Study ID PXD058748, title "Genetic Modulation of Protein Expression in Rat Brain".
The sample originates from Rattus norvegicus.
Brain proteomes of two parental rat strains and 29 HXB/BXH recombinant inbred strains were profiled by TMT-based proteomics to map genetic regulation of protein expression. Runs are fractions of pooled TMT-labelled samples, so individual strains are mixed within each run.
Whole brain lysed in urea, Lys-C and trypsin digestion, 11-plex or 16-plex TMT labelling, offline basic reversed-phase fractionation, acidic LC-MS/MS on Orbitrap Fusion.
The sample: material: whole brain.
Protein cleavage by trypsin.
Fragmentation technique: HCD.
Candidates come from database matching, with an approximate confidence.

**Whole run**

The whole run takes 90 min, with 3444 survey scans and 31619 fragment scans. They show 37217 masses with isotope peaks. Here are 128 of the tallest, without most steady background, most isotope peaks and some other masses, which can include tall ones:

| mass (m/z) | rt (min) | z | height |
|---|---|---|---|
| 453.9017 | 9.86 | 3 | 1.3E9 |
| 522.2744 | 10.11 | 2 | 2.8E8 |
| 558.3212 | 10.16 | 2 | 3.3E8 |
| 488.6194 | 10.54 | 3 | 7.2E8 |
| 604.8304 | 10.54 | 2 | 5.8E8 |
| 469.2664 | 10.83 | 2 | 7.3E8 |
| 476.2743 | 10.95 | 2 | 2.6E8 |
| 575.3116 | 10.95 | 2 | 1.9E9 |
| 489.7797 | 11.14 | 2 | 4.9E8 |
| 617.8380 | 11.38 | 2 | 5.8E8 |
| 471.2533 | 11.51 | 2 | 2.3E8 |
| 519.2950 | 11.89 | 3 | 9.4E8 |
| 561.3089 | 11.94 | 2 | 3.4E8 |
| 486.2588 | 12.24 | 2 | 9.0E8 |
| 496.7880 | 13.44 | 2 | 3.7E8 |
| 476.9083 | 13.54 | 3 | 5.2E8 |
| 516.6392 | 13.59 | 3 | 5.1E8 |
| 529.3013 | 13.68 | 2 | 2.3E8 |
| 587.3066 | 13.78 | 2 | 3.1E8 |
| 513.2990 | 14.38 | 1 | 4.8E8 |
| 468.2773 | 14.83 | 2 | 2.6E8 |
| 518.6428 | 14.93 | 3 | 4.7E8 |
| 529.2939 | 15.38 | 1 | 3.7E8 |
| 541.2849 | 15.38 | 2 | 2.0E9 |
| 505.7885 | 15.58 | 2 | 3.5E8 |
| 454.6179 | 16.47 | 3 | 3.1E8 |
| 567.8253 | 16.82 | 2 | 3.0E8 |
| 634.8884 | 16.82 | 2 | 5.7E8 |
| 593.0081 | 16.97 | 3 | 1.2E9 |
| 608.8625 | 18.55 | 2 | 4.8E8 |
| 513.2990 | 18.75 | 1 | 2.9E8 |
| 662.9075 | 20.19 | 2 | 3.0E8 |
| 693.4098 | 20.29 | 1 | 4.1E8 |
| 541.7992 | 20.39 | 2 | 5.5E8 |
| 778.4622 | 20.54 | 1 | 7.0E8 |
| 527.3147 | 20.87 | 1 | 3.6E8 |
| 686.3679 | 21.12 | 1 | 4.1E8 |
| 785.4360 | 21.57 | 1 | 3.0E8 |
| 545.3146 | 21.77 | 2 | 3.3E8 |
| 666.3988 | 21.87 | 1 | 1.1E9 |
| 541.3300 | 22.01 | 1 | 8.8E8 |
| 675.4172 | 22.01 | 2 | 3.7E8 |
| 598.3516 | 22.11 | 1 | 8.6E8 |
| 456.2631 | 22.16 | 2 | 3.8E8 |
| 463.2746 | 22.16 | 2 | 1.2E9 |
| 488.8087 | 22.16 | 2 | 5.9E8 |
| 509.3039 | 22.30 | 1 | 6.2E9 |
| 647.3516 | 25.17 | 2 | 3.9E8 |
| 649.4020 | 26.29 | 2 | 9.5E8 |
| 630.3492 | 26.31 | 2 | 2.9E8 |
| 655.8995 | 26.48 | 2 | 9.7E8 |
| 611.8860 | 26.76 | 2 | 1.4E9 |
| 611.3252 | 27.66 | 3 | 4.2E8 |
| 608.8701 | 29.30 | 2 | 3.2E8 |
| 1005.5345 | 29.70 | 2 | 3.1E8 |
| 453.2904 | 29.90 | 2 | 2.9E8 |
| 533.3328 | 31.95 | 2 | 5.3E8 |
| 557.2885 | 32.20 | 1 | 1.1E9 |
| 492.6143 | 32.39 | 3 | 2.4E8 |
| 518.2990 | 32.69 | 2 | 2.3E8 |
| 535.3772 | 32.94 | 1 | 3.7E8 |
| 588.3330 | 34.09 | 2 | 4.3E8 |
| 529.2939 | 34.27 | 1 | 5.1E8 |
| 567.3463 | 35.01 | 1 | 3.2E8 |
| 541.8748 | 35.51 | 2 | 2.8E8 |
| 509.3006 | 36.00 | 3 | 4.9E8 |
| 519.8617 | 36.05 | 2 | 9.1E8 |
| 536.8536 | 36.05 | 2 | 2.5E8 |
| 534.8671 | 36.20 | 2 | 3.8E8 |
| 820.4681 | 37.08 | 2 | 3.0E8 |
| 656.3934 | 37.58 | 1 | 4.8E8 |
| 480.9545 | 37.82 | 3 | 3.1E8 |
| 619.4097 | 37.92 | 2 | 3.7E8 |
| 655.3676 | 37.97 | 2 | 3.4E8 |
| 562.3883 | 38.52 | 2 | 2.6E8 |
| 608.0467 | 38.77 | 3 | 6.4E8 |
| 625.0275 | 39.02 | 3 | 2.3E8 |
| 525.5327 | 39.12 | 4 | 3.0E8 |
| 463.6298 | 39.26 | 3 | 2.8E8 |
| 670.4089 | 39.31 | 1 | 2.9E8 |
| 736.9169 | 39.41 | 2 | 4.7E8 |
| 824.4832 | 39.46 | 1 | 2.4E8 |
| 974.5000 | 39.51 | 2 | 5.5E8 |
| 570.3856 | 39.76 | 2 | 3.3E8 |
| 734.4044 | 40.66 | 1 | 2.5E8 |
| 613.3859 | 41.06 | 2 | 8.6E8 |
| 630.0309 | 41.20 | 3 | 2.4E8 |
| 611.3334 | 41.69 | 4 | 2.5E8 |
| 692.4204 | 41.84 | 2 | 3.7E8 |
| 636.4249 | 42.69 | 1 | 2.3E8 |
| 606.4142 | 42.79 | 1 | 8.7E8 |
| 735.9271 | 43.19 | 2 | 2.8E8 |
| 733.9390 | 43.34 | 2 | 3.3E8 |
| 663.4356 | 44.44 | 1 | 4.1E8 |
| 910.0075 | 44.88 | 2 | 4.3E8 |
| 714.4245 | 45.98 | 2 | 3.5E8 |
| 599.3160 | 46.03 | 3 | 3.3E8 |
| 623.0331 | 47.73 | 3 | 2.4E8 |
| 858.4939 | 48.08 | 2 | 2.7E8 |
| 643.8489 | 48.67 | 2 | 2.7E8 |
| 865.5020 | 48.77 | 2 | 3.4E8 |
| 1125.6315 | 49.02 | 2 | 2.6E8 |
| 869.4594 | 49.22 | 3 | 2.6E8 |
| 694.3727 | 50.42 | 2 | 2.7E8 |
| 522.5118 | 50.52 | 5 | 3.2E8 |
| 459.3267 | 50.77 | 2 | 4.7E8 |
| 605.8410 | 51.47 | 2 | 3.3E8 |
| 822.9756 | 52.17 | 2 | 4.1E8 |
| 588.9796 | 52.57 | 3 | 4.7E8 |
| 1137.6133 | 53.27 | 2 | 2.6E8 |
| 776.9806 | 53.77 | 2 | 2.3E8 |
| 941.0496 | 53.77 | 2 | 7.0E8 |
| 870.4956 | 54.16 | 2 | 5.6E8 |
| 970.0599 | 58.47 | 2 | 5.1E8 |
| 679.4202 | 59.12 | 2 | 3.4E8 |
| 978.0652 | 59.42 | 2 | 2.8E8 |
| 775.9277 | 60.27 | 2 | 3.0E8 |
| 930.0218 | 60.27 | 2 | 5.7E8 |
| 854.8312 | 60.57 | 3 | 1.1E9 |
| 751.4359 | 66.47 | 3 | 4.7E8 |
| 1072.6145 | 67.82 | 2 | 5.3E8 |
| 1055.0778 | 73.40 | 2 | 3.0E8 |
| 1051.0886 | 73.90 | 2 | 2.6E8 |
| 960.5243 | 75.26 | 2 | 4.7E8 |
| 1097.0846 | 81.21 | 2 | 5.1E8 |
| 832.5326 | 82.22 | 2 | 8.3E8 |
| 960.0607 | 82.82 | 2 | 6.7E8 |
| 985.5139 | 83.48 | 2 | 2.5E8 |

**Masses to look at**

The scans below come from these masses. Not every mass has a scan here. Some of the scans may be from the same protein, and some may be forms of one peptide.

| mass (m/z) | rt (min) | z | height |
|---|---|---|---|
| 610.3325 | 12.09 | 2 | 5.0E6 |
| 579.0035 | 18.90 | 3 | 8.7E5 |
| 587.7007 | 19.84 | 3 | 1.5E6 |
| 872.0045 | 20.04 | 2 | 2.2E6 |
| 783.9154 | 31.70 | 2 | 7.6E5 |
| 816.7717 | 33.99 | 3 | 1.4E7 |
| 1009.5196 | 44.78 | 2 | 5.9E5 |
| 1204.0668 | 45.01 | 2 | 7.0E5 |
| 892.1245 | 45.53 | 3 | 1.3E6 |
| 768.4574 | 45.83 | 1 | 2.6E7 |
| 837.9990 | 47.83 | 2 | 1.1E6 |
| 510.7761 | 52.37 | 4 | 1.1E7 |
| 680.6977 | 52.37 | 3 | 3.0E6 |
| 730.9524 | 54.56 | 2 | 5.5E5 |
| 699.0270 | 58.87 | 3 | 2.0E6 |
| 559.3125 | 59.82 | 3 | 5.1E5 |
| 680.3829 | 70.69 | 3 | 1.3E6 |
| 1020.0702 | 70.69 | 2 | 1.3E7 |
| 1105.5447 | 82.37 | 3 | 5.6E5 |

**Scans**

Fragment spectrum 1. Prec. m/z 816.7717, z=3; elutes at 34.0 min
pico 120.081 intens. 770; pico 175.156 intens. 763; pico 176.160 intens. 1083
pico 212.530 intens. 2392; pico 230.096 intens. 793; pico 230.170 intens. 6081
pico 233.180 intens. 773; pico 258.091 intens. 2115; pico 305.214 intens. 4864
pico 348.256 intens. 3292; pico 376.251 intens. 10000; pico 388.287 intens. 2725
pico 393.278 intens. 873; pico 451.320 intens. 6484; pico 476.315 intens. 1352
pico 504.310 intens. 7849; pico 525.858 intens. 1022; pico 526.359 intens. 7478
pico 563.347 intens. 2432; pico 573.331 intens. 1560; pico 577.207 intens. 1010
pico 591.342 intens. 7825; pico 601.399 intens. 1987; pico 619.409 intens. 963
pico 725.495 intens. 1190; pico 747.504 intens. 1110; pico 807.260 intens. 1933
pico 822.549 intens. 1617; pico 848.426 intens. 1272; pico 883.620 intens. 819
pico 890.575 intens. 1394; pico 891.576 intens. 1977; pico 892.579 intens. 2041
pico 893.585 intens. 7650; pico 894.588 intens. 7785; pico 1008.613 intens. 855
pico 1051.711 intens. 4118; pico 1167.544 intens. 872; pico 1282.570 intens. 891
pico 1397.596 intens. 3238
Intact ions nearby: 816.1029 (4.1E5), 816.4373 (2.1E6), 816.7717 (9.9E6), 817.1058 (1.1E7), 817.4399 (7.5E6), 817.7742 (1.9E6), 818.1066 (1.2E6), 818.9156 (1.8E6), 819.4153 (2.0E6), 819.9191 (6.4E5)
Suggested sequence: [TMTpro]-AQSPC[Carbamidomethyl]FGDDDPAK[TMTpro]K[TMTpro] [0.99]
Ion assignments: 451.320 is y1+, 883.620 is y2+, 1051.711 is y4+, 526.359 is y4++, 376.251 is b1+, 504.310 is b2+, 591.342 is b3+, 848.426 is b5+, 1167.544 is b8+, 1282.570 is b9+, 1397.596 is b10+, 573.331 is b3-H2O+, 348.256 is a1+, 476.315 is a2+, 563.347 is a3+, 230.096 is int PC[Carbamidomethyl]-CO, 258.091 is int PC[Carbamidomethyl], 577.207 is int PC[Carbamidomethyl]FGD, 601.399 is int PAK[TMTpro], 120.081 is imm. F, 305.214 is tag ion

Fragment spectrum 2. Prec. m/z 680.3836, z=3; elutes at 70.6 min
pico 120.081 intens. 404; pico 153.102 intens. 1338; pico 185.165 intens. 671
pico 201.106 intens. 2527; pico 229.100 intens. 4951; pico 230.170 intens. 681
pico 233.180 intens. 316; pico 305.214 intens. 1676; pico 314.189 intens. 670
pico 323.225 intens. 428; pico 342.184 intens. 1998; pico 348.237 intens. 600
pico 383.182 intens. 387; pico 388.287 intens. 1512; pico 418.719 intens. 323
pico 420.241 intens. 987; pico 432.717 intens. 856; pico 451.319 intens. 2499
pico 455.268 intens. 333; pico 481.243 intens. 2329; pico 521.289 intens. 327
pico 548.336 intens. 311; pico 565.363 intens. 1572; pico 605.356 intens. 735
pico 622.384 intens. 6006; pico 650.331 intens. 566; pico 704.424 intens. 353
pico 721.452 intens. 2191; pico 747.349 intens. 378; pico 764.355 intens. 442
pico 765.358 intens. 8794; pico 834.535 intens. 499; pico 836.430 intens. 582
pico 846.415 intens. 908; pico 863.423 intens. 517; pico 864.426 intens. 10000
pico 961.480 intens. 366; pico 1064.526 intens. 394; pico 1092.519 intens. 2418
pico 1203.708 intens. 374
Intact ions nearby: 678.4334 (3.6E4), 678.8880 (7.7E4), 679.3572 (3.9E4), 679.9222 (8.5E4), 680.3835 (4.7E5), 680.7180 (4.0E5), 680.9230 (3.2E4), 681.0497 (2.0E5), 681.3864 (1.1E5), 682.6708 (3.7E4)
Suggested sequence: [TMTpro]-DTEDVPMILVGNK[TMTpro] [0.99]
Ion assignments: 451.319 is y1+, 565.363 is y2+, 622.384 is y3+, 721.452 is y4+, 834.535 is y5+, 420.241 is b1+, 521.289 is b2+, 650.331 is b3+, 765.358 is b4+, 864.426 is b5+, 961.480 is b6+, 1092.519 is b7+, 548.336 is y2-NH3+, 605.356 is y3-NH3+, 704.424 is y4-NH3+, 747.349 is b4-H2O+, 846.415 is b5-H2O+, 836.430 is a5+, 1064.526 is a7+, 201.106 is int PM-CO, 229.100 is int PM, 342.184 is int PMI, 455.268 is int PMIL, 305.214 is tag ion

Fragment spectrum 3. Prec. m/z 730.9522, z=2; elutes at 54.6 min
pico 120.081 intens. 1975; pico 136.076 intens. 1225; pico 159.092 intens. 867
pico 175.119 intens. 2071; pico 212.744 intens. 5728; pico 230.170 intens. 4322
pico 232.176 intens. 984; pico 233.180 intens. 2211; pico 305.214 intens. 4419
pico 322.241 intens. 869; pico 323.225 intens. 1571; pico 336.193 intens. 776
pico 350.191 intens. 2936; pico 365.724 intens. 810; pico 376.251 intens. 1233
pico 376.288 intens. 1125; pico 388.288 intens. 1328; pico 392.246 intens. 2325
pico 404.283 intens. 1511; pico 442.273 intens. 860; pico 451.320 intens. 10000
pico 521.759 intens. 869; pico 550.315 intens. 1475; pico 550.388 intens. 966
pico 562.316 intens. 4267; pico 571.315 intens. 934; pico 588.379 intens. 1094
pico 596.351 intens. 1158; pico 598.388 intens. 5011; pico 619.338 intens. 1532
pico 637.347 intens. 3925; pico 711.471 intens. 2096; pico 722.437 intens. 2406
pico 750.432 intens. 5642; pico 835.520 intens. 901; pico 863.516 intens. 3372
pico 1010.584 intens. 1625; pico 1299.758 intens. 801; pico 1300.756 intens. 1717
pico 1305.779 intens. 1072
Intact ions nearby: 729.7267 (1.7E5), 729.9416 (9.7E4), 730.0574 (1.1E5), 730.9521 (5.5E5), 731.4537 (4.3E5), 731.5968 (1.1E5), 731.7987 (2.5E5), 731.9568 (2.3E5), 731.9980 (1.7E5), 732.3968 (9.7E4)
Suggested sequence: [TMTpro]-SGTSLIFK[TMTpro] [0.99]
Ion assignments: 451.320 is y1+, 598.388 is y2+, 711.471 is y3+, 392.246 is b1+, 550.315 is b3+, 637.347 is b4+, 750.432 is b5+, 863.516 is b6+, 1010.584 is b7+, 619.338 is b4-H2O+, 835.520 is a6+, 722.437 is p-NH3++, 120.081 is imm. F, 305.214 is tag ion

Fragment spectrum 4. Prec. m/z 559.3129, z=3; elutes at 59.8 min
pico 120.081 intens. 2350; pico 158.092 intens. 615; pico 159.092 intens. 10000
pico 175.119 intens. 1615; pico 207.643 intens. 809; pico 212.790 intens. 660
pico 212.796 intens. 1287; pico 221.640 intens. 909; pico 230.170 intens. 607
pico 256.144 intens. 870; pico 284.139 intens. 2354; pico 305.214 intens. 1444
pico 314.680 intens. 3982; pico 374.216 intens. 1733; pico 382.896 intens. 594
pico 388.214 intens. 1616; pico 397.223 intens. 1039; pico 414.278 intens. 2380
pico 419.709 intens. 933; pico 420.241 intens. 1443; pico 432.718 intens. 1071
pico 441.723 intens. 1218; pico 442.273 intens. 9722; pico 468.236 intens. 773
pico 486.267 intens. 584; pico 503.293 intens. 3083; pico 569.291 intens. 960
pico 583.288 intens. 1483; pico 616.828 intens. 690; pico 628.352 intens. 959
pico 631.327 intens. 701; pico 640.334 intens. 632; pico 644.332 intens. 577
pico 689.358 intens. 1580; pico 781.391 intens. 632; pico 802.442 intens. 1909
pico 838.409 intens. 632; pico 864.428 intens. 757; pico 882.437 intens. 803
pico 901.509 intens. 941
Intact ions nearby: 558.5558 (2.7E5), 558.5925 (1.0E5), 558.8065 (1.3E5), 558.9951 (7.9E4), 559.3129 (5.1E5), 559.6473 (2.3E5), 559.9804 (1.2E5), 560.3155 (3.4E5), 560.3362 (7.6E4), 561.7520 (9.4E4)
Suggested sequence: [TMTpro]-HWFVLADQSLR [0.99]
Ion assignments: 175.119 is y1+, 503.293 is y4+, 689.358 is y6+, 802.442 is y7+, 901.509 is y8+, 442.273 is b1+, 221.640 is b1++, 628.352 is b2+, 314.680 is b2++, 388.214 is b3++, 158.092 is y1-NH3+, 486.267 is y4-NH3+, 414.278 is a1+, 120.081 is imm. F, 159.092 is imm. W, 305.214 is tag ion

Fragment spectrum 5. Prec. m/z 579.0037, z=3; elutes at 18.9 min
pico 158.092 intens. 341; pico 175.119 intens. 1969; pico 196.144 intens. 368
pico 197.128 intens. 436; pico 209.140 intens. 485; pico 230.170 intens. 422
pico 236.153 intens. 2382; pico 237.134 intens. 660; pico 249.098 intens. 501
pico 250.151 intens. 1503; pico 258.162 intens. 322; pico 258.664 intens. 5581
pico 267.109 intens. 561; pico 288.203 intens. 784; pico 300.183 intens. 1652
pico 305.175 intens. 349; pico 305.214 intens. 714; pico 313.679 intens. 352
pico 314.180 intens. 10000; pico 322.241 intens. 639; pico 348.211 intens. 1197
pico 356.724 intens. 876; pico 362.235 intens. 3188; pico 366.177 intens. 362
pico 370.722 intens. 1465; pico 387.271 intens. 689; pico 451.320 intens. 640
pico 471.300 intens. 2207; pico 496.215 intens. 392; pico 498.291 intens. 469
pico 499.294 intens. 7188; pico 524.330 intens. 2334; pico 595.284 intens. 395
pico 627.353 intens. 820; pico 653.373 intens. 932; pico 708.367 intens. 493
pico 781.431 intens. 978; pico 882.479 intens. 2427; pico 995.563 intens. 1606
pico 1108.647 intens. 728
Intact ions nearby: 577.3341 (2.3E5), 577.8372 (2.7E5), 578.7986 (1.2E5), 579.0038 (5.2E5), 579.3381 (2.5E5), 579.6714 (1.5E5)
Suggested sequence: [TMTpro]-GHQLLTQEHVLR [0.99]
Ion assignments: 175.119 is y1+, 288.203 is y2+, 387.271 is y3+, 524.330 is y4+, 653.373 is y5+, 781.431 is y6+, 882.479 is y7+, 995.563 is y8+, 1108.647 is y9+, 362.235 is b1+, 499.294 is b2+, 250.151 is b2++, 627.353 is b3+, 314.180 is b3++, 370.722 is b4++, 158.092 is y1-NH3+, 305.175 is b3-H2O++, 471.300 is a2+, 209.140 is int HV-CO, 237.134 is int HV, 249.098 is int EH-H2O, 267.109 is int EH, 366.177 is int EHV, 496.215 is int TQEH, 305.214 is tag ion

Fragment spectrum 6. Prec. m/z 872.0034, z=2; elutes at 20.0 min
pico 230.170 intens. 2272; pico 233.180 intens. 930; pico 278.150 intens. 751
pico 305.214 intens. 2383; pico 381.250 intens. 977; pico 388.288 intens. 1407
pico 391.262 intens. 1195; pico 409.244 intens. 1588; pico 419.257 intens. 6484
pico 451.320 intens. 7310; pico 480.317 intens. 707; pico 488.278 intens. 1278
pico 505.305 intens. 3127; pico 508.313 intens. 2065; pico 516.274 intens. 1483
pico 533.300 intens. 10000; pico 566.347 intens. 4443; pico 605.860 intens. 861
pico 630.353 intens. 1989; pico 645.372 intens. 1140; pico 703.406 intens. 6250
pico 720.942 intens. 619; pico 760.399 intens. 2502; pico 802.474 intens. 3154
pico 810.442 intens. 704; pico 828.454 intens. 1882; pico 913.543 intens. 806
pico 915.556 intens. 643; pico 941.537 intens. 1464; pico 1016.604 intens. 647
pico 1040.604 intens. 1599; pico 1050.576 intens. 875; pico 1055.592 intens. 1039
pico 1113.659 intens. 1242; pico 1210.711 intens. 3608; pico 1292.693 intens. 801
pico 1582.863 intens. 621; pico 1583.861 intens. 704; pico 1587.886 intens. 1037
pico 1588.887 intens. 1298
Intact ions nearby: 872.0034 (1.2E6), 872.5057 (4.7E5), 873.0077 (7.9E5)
Suggested sequence: [TMTpro]-NNPPTIVHDK[TMTpro] [0.99]
Ion assignments: 451.320 is y1+, 566.347 is y2+, 703.406 is y3+, 802.474 is y4+, 915.556 is y5+, 1016.604 is y6+, 1113.659 is y7+, 1210.711 is y8+, 605.860 is y8++, 419.257 is b1+, 533.300 is b2+, 630.353 is b3+, 828.454 is b5+, 941.537 is b6+, 1040.604 is b7+, 1292.693 is b9+, 516.274 is b2-NH3+, 810.442 is b5-H2O+, 391.262 is a1+, 505.305 is a2+, 913.543 is a6+, 409.244 is int PPTI, 508.313 is int PPTIV, 645.372 is int PPTIVH, 305.214 is tag ion

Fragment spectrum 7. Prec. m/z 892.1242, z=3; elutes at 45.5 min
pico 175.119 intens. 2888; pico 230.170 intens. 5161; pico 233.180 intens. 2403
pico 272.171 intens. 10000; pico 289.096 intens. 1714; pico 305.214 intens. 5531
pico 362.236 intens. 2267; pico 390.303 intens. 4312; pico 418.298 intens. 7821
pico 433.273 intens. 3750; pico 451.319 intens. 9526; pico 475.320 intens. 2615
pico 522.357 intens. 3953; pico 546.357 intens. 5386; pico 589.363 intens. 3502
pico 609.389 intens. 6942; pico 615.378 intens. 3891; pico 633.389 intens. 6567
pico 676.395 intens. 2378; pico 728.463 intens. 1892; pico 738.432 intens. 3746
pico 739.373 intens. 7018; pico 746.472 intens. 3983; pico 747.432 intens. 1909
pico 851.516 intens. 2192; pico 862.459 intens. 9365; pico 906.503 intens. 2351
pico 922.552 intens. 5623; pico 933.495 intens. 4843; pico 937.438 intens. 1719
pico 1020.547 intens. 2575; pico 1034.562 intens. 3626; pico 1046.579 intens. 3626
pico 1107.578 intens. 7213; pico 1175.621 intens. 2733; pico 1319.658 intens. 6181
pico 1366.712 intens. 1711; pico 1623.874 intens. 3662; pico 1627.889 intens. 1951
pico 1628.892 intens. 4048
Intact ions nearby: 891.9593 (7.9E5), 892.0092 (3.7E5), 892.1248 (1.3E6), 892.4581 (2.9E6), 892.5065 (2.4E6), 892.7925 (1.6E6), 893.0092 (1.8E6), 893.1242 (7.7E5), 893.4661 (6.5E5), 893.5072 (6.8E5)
Suggested sequence: [TMTpro]-GALSLC[Carbamidomethyl]QPSHPDSPLAPGPSEPR [0.99]
Ion assignments: 175.119 is y1+, 272.171 is y2+, 739.373 is y7+, 1020.547 is y10+, 1107.578 is y11+, 1319.658 is y13+, 362.236 is b1+, 433.273 is b2+, 546.357 is b3+, 633.389 is b4+, 746.472 is b5+, 906.503 is b6+, 1034.562 is b7+, 615.378 is b4-H2O+, 728.463 is b5-H2O+, 289.096 is int C[Carbamidomethyl]Q, 305.214 is tag ion
Further peaks fit a co-eluting peptide: [TMTpro]-LGNSADALESAK[TMTpro], charge 2, m/z 892.50; its peaks: 451.319 is y1+, 475.320 is b2+, 522.357 is y2+, 589.363 is b3+, 609.389 is y3+, 676.395 is b4+, 738.432 is y4+, 747.432 is b5+, 851.516 is y5+, 862.459 is b6+, 922.552 is y6+, 933.495 is b7+, 1046.579 is b8+, 1175.621 is b9+, 1366.712 is y11+

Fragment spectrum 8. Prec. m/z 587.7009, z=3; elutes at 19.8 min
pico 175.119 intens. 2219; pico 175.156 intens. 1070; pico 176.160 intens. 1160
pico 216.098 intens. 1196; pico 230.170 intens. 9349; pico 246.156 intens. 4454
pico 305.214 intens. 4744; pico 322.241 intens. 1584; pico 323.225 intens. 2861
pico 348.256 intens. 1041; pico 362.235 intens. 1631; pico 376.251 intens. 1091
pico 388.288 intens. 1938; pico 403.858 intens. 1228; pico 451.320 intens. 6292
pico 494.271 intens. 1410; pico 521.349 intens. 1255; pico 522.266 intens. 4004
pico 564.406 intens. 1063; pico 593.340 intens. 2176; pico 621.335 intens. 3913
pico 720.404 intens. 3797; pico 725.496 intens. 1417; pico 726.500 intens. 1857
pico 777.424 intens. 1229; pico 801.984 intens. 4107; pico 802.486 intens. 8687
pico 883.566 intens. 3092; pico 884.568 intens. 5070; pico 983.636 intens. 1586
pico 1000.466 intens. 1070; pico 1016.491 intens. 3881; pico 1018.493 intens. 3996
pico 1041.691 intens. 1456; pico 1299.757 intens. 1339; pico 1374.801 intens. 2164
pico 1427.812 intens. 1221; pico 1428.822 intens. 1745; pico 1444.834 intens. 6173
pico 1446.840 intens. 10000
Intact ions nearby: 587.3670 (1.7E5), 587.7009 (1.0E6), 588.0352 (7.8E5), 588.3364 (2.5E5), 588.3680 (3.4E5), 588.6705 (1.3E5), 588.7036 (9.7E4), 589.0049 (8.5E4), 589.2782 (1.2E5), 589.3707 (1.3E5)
Suggested sequence: [TMTpro]-GC[Carbamidomethyl]VVGTK[TMTpro]K[TMTpro] [0.99]
Ion assignments: 451.320 is y1+, 1041.691 is y4+, 521.349 is y4++, 362.235 is b1+, 522.266 is b2+, 621.335 is b3+, 720.404 is b4+, 777.424 is b5+, 494.271 is a2+, 593.340 is a3+, 305.214 is tag ion

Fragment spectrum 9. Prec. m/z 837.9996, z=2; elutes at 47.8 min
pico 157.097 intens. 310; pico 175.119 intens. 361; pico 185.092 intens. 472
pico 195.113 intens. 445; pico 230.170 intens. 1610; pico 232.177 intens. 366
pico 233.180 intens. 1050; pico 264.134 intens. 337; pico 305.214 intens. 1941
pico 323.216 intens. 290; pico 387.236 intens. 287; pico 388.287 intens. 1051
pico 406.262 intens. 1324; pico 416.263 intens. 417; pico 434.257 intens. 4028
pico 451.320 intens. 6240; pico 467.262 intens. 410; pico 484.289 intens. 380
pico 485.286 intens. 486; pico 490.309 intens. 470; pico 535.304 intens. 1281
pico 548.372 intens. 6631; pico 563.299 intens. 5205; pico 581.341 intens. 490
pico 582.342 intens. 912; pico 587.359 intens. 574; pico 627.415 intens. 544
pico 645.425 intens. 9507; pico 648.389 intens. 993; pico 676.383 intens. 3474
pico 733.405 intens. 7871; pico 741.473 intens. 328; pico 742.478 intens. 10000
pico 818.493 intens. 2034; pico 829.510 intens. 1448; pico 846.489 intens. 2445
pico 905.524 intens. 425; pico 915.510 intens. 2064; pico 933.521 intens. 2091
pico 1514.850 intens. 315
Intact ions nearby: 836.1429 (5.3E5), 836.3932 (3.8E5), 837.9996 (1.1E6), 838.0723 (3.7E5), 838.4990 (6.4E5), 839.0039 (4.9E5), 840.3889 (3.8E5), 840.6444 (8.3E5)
Suggested sequence: [TMTpro]-EELGISPPPK[TMTpro] [0.99]
Ion assignments: 451.320 is y1+, 548.372 is y2+, 645.425 is y3+, 742.478 is y4+, 829.510 is y5+, 434.257 is b1+, 563.299 is b2+, 676.383 is b3+, 733.405 is b4+, 846.489 is b5+, 933.521 is b6+, 627.415 is y3-H2O+, 915.510 is b6-H2O+, 406.262 is a1+, 535.304 is a2+, 648.389 is a3+, 818.493 is a5+, 905.524 is a6+, 157.097 is int SP-CO, 185.092 is int SP, 195.113 is int PP, 305.214 is tag ion

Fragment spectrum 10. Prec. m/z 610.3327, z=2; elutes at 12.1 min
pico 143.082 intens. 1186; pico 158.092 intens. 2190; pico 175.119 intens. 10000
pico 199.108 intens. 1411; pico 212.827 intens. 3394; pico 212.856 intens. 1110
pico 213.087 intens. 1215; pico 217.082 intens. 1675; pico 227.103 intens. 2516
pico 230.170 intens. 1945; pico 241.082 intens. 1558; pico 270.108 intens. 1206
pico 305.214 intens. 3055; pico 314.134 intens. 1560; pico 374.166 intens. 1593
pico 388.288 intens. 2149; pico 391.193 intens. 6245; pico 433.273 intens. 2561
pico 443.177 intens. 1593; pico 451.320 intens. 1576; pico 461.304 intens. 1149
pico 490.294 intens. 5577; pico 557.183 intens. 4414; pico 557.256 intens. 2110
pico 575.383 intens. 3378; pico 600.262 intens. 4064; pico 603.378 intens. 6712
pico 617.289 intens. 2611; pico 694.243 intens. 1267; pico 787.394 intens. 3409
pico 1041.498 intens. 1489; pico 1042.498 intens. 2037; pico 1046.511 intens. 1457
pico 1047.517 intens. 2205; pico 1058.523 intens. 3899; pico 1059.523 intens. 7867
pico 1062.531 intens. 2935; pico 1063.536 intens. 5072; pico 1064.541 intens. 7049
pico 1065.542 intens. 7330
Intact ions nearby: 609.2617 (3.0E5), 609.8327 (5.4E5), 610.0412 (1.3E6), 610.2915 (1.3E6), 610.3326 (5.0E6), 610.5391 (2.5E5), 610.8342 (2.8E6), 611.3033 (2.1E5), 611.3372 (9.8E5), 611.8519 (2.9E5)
Suggested sequence: [TMTpro]-QGLPESER [0.95]
Ion assignments: 175.119 is y1+, 391.193 is y3+, 617.289 is y5+, 787.394 is y7+, 433.273 is b1+, 490.294 is b2+, 603.378 is b3+, 158.092 is y1-NH3+, 374.166 is y3-NH3+, 600.262 is y5-NH3+, 575.383 is a3+, 314.134 is int PES, 443.177 is int PESE, 305.214 is tag ion

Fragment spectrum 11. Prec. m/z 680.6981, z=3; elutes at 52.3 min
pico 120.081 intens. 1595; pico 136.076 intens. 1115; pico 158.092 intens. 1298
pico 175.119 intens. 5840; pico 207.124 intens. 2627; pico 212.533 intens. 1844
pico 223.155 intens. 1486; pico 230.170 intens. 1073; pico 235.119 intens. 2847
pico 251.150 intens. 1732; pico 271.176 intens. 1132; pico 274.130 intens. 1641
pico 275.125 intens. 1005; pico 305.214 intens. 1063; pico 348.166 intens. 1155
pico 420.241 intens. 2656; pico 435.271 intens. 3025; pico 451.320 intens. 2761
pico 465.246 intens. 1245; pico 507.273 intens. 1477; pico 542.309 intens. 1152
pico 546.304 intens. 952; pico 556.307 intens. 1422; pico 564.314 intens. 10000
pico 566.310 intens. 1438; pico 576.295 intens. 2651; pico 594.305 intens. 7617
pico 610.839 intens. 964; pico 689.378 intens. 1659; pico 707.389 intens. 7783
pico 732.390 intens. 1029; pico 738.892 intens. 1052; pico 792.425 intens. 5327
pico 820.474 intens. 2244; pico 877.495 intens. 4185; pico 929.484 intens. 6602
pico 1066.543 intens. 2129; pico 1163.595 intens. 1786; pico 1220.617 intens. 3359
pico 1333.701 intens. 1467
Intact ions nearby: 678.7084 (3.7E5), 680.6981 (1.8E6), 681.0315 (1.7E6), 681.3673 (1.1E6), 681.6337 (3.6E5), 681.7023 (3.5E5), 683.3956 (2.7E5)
Suggested sequence: [TMTpro]-DSSILGPHHLDEFIR [0.99]
Ion assignments: 175.119 is y1+, 435.271 is y3+, 564.314 is y4+, 792.425 is y6+, 929.484 is y7+, 465.246 is y7++, 1066.543 is y8+, 1163.595 is y9+, 1220.617 is y10+, 1333.701 is y11+, 420.241 is b1+, 507.273 is b2+, 594.305 is b3+, 707.389 is b4+, 820.474 is b5+, 877.495 is b6+, 556.307 is b8++, 738.892 is b11++, 158.092 is y1-NH3+, 271.176 is y2-NH3+, 546.304 is y4-H2O+, 576.295 is b3-H2O+, 689.378 is b4-H2O+, 566.310 is a3+, 207.124 is int PH-CO, 223.155 is int HL-CO, 235.119 is int PH, 251.150 is int HL, 275.125 is int HH, 120.081 is imm. F, 305.214 is tag ion

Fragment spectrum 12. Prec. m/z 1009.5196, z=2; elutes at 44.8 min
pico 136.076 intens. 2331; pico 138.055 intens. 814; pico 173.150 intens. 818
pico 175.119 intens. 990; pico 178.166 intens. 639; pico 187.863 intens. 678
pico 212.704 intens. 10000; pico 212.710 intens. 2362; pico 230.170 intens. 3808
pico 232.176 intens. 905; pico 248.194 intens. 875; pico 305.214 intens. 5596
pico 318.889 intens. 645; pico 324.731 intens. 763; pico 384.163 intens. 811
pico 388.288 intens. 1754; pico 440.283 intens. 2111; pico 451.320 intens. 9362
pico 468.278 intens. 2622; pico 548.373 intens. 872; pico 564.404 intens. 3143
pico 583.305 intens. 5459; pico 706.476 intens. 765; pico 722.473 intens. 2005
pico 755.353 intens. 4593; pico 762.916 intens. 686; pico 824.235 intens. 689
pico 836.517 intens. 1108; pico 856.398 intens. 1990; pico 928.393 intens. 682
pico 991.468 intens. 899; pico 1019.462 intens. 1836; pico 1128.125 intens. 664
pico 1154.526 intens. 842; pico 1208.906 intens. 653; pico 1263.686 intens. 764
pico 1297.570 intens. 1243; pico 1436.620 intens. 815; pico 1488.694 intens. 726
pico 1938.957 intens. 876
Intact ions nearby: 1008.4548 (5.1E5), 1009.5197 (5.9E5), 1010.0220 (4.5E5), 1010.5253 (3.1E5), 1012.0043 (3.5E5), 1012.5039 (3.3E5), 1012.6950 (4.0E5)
Suggested sequence: [TMTpro]-YDGDTYYNSALK[TMTpro] [0.99]
Ion assignments: 451.320 is y1+, 564.404 is y2+, 722.473 is y4+, 836.517 is y5+, 1263.686 is y8+, 468.278 is b1+, 583.305 is b2+, 755.353 is b4+, 856.398 is b5+, 1019.462 is b6+, 1436.620 is b10-H2O+, 440.283 is a1+, 991.468 is a6+, 136.076 is imm. Y, 305.214 is tag ion

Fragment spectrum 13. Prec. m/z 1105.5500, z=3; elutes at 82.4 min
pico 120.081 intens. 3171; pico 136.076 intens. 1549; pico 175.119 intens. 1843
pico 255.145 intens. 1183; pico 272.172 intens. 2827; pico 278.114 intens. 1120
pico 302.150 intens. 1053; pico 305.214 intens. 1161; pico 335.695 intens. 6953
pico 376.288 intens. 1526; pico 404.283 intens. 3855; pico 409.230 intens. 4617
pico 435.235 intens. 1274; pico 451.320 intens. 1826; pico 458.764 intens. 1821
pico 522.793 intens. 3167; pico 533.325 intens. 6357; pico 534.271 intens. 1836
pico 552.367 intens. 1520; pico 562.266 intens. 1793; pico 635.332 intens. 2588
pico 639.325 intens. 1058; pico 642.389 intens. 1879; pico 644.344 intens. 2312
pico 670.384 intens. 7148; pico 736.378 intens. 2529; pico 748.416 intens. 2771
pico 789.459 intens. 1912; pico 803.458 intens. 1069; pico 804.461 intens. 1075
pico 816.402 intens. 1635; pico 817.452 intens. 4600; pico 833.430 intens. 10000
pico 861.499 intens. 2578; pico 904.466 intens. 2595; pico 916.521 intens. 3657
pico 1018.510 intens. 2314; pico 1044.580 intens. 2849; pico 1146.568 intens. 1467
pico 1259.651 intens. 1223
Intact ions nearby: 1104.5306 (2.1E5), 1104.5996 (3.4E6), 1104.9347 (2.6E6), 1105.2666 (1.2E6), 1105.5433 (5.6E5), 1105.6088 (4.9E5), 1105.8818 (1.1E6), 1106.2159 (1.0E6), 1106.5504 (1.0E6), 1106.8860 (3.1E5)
Suggested sequence: [TMTpro]-VEHFVQWGVDNYNYLQNAPPGFYPR [0.99]
Ion assignments: 175.119 is y1+, 272.172 is y2+, 435.235 is y3+, 639.325 is y5+, 736.378 is y6+, 833.430 is y7+, 904.466 is y8+, 1018.510 is y9+, 1146.568 is y10+, 1259.651 is y11+, 404.283 is b1+, 533.325 is b2+, 670.384 is b3+, 335.695 is b3++, 817.452 is b4+, 409.230 is b4++, 916.521 is b5+, 458.764 is b5++, 1044.580 is b6+, 522.793 is b6++, 644.344 is b8++, 255.145 is y2-NH3+, 816.402 is y7-NH3+, 635.332 is b8-H2O++, 376.288 is a1+, 642.389 is a3+, 789.459 is a4+, 278.114 is int NY, 302.150 is int PGF, 562.266 is int PPGFY, 120.081 is imm. F, 136.076 is imm. Y, 305.214 is tag ion

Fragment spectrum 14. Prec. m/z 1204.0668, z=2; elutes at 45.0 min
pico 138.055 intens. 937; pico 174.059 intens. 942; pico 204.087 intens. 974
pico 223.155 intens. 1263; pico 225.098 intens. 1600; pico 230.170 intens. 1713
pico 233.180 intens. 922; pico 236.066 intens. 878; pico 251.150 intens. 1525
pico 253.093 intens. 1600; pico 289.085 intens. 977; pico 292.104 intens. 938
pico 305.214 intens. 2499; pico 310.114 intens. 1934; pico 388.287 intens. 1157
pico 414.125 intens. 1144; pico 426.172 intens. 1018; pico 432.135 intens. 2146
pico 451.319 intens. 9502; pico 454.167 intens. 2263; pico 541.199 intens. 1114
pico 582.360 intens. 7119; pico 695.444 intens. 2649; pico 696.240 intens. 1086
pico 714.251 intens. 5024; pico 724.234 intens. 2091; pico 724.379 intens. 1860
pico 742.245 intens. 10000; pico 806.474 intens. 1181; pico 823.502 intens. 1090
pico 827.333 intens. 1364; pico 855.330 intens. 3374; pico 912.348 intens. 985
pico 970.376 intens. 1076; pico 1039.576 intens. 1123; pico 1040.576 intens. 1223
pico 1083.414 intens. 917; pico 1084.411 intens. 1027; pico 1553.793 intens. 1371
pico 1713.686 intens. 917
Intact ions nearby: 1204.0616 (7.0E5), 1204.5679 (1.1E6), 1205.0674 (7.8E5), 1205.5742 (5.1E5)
Suggested sequence: [Acetyl]-MDGSGDHLGGGGPTSSEQIMK[TMTpro] [0.99]
Ion assignments: 451.319 is y1+, 582.360 is y2+, 695.444 is y3+, 823.502 is y4+, 1039.576 is y6+, 174.059 is b1+, 289.085 is b2+, 742.245 is b7+, 855.330 is b8+, 912.348 is b9+, 1083.414 is b12+, 806.474 is y4-NH3+, 724.234 is b7-H2O+, 714.251 is a7+, 827.333 is a8+, 223.155 is int HL-CO, 225.098 is int DH-CO, 251.150 is int HL, 253.093 is int DH, 310.114 is int GDH, 305.214 is tag ion, 1040.576 is y6+ isotope, 1084.411 is b12+ isotope

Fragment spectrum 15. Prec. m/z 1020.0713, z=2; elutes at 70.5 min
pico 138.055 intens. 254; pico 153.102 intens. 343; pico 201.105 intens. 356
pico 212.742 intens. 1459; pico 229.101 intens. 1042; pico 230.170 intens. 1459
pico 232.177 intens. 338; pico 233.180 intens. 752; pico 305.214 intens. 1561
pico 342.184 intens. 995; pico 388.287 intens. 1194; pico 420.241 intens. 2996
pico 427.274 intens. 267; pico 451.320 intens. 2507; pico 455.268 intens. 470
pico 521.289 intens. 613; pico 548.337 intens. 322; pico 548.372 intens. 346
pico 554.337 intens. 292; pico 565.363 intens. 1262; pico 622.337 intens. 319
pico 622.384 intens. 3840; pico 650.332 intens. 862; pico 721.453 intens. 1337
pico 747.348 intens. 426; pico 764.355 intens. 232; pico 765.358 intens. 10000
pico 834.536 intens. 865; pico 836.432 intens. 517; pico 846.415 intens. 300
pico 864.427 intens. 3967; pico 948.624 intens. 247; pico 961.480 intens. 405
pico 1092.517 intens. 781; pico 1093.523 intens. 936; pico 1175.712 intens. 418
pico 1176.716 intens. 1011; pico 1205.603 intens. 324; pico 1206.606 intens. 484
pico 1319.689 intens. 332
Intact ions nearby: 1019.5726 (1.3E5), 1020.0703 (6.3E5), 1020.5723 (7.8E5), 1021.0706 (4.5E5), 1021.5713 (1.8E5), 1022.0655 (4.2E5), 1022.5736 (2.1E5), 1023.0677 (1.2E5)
The same neutral mass as scan 2, in a different charge state and at about the same time. Shared peaks include that scan's b5+, b6+, b7+, y1+, y2+, y3+, y4+ and y5+.
Suggested sequence: [TMTpro]-DTEDVPMILVGNK[TMTpro] [0.99]
Ion assignments: 451.320 is y1+, 565.363 is y2+, 622.384 is y3+, 721.453 is y4+, 834.536 is y5+, 1175.712 is y8+, 420.241 is b1+, 521.289 is b2+, 650.332 is b3+, 765.358 is b4+, 864.427 is b5+, 961.480 is b6+, 1092.517 is b7+, 1205.603 is b8+, 548.337 is y2-NH3+, 747.348 is b4-H2O+, 846.415 is b5-H2O+, 622.337 is a3+, 836.432 is a5+, 201.105 is int PM-CO, 229.101 is int PM, 342.184 is int PMI, 455.268 is int PMIL, 554.337 is int PMILV, 305.214 is tag ion, 1093.523 is b7+ isotope

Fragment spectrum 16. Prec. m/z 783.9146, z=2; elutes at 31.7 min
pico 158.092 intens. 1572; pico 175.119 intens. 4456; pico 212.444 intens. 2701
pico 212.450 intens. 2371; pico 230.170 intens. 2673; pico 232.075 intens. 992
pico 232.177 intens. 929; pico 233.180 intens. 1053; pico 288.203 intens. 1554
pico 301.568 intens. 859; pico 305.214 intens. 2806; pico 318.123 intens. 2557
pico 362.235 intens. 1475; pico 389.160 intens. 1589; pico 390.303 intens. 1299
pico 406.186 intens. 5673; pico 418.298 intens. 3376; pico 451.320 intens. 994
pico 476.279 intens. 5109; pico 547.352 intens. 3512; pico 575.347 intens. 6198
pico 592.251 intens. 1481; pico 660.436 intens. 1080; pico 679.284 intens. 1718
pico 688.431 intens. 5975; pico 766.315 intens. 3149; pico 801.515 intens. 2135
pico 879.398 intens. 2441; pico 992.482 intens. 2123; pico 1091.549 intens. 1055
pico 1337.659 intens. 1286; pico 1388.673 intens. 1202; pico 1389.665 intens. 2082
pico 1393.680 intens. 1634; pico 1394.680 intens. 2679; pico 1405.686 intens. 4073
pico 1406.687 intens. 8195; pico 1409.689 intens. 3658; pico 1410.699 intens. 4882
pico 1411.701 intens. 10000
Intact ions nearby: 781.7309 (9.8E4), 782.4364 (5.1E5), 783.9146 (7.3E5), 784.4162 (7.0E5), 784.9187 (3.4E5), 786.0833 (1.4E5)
Suggested sequence: [TMTpro]-GNVLLSSGEAC[Carbamidomethyl]R [0.99]
Ion assignments: 175.119 is y1+, 406.186 is y3+, 592.251 is y5+, 679.284 is y6+, 766.315 is y7+, 879.398 is y8+, 992.482 is y9+, 1091.549 is y10+, 362.235 is b1+, 476.279 is b2+, 575.347 is b3+, 688.431 is b4+, 801.515 is b5+, 158.092 is y1-NH3+, 318.123 is y2-NH3+, 389.160 is y3-NH3+, 547.352 is a3+, 660.436 is a4+, 232.075 is int AC[Carbamidomethyl], 305.214 is tag ion

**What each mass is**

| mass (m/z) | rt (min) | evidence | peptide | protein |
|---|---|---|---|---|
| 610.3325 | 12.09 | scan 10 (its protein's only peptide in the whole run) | [TMTpro]-QGLPESER | Luzp1 (rests on one peptide) |
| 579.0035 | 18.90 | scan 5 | [TMTpro]-GHQLLTQEHVLR | Agrn |
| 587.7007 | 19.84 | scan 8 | [TMTpro]-GC[Carbamidomethyl]VVGTK[TMTpro]K[TMTpro] | Rpl3 |
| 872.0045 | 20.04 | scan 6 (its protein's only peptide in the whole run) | [TMTpro]-NNPPTIVHDK[TMTpro] | Tom1 (rests on one peptide) |
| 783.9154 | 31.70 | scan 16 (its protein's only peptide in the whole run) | [TMTpro]-GNVLLSSGEAC[Carbamidomethyl]R | Naa10 (rests on one peptide) |
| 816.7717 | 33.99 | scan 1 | [TMTpro]-AQSPC[Carbamidomethyl]FGDDDPAK[TMTpro]K[TMTpro] | Scrn1 |
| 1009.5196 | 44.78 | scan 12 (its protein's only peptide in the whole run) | [TMTpro]-YDGDTYYNSALK[TMTpro] | Ig-like domain-containing protein (A0ABK0LP92) (rests on one peptide) |
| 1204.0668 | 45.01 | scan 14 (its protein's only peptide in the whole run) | [Acetyl]-MDGSGDHLGGGGPTSSEQIMK[TMTpro] | Apoptosis regulator BAX (A6JB36) (rests on one peptide) |
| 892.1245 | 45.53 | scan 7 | [TMTpro]-GALSLC[Carbamidomethyl]QPSHPDSPLAPGPSEPR | Mprip |
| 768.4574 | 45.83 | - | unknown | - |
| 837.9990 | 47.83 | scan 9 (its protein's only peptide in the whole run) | [TMTpro]-EELGISPPPK[TMTpro] | Coq4 (rests on one peptide) |
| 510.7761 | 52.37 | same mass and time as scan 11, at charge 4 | [TMTpro]-DSSILGPHHLDEFIR | Cacna1b |
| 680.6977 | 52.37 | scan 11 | [TMTpro]-DSSILGPHHLDEFIR | Cacna1b |
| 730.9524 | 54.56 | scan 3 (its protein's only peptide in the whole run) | [TMTpro]-SGTSLIFK[TMTpro] | Reln (rests on one peptide) |
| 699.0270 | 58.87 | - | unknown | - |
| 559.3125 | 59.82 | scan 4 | [TMTpro]-HWFVLADQSLR | Mprip |
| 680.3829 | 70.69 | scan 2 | [TMTpro]-DTEDVPMILVGNK[TMTpro] | Rap1a |
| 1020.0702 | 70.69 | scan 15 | [TMTpro]-DTEDVPMILVGNK[TMTpro] | Rap1a |
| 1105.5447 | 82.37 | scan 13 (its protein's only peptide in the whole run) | [TMTpro]-VEHFVQWGVDNYNYLQNAPPGFYPR | Apoo (rests on one peptide) |

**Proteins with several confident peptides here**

- Scans 4 and 7: 2 peptides of Myosin phosphatase Rho interacting protein (Mprip, A0A0G2JUR5). These scans cover residues 528-538 and 2032-2054 of its 2428 residues.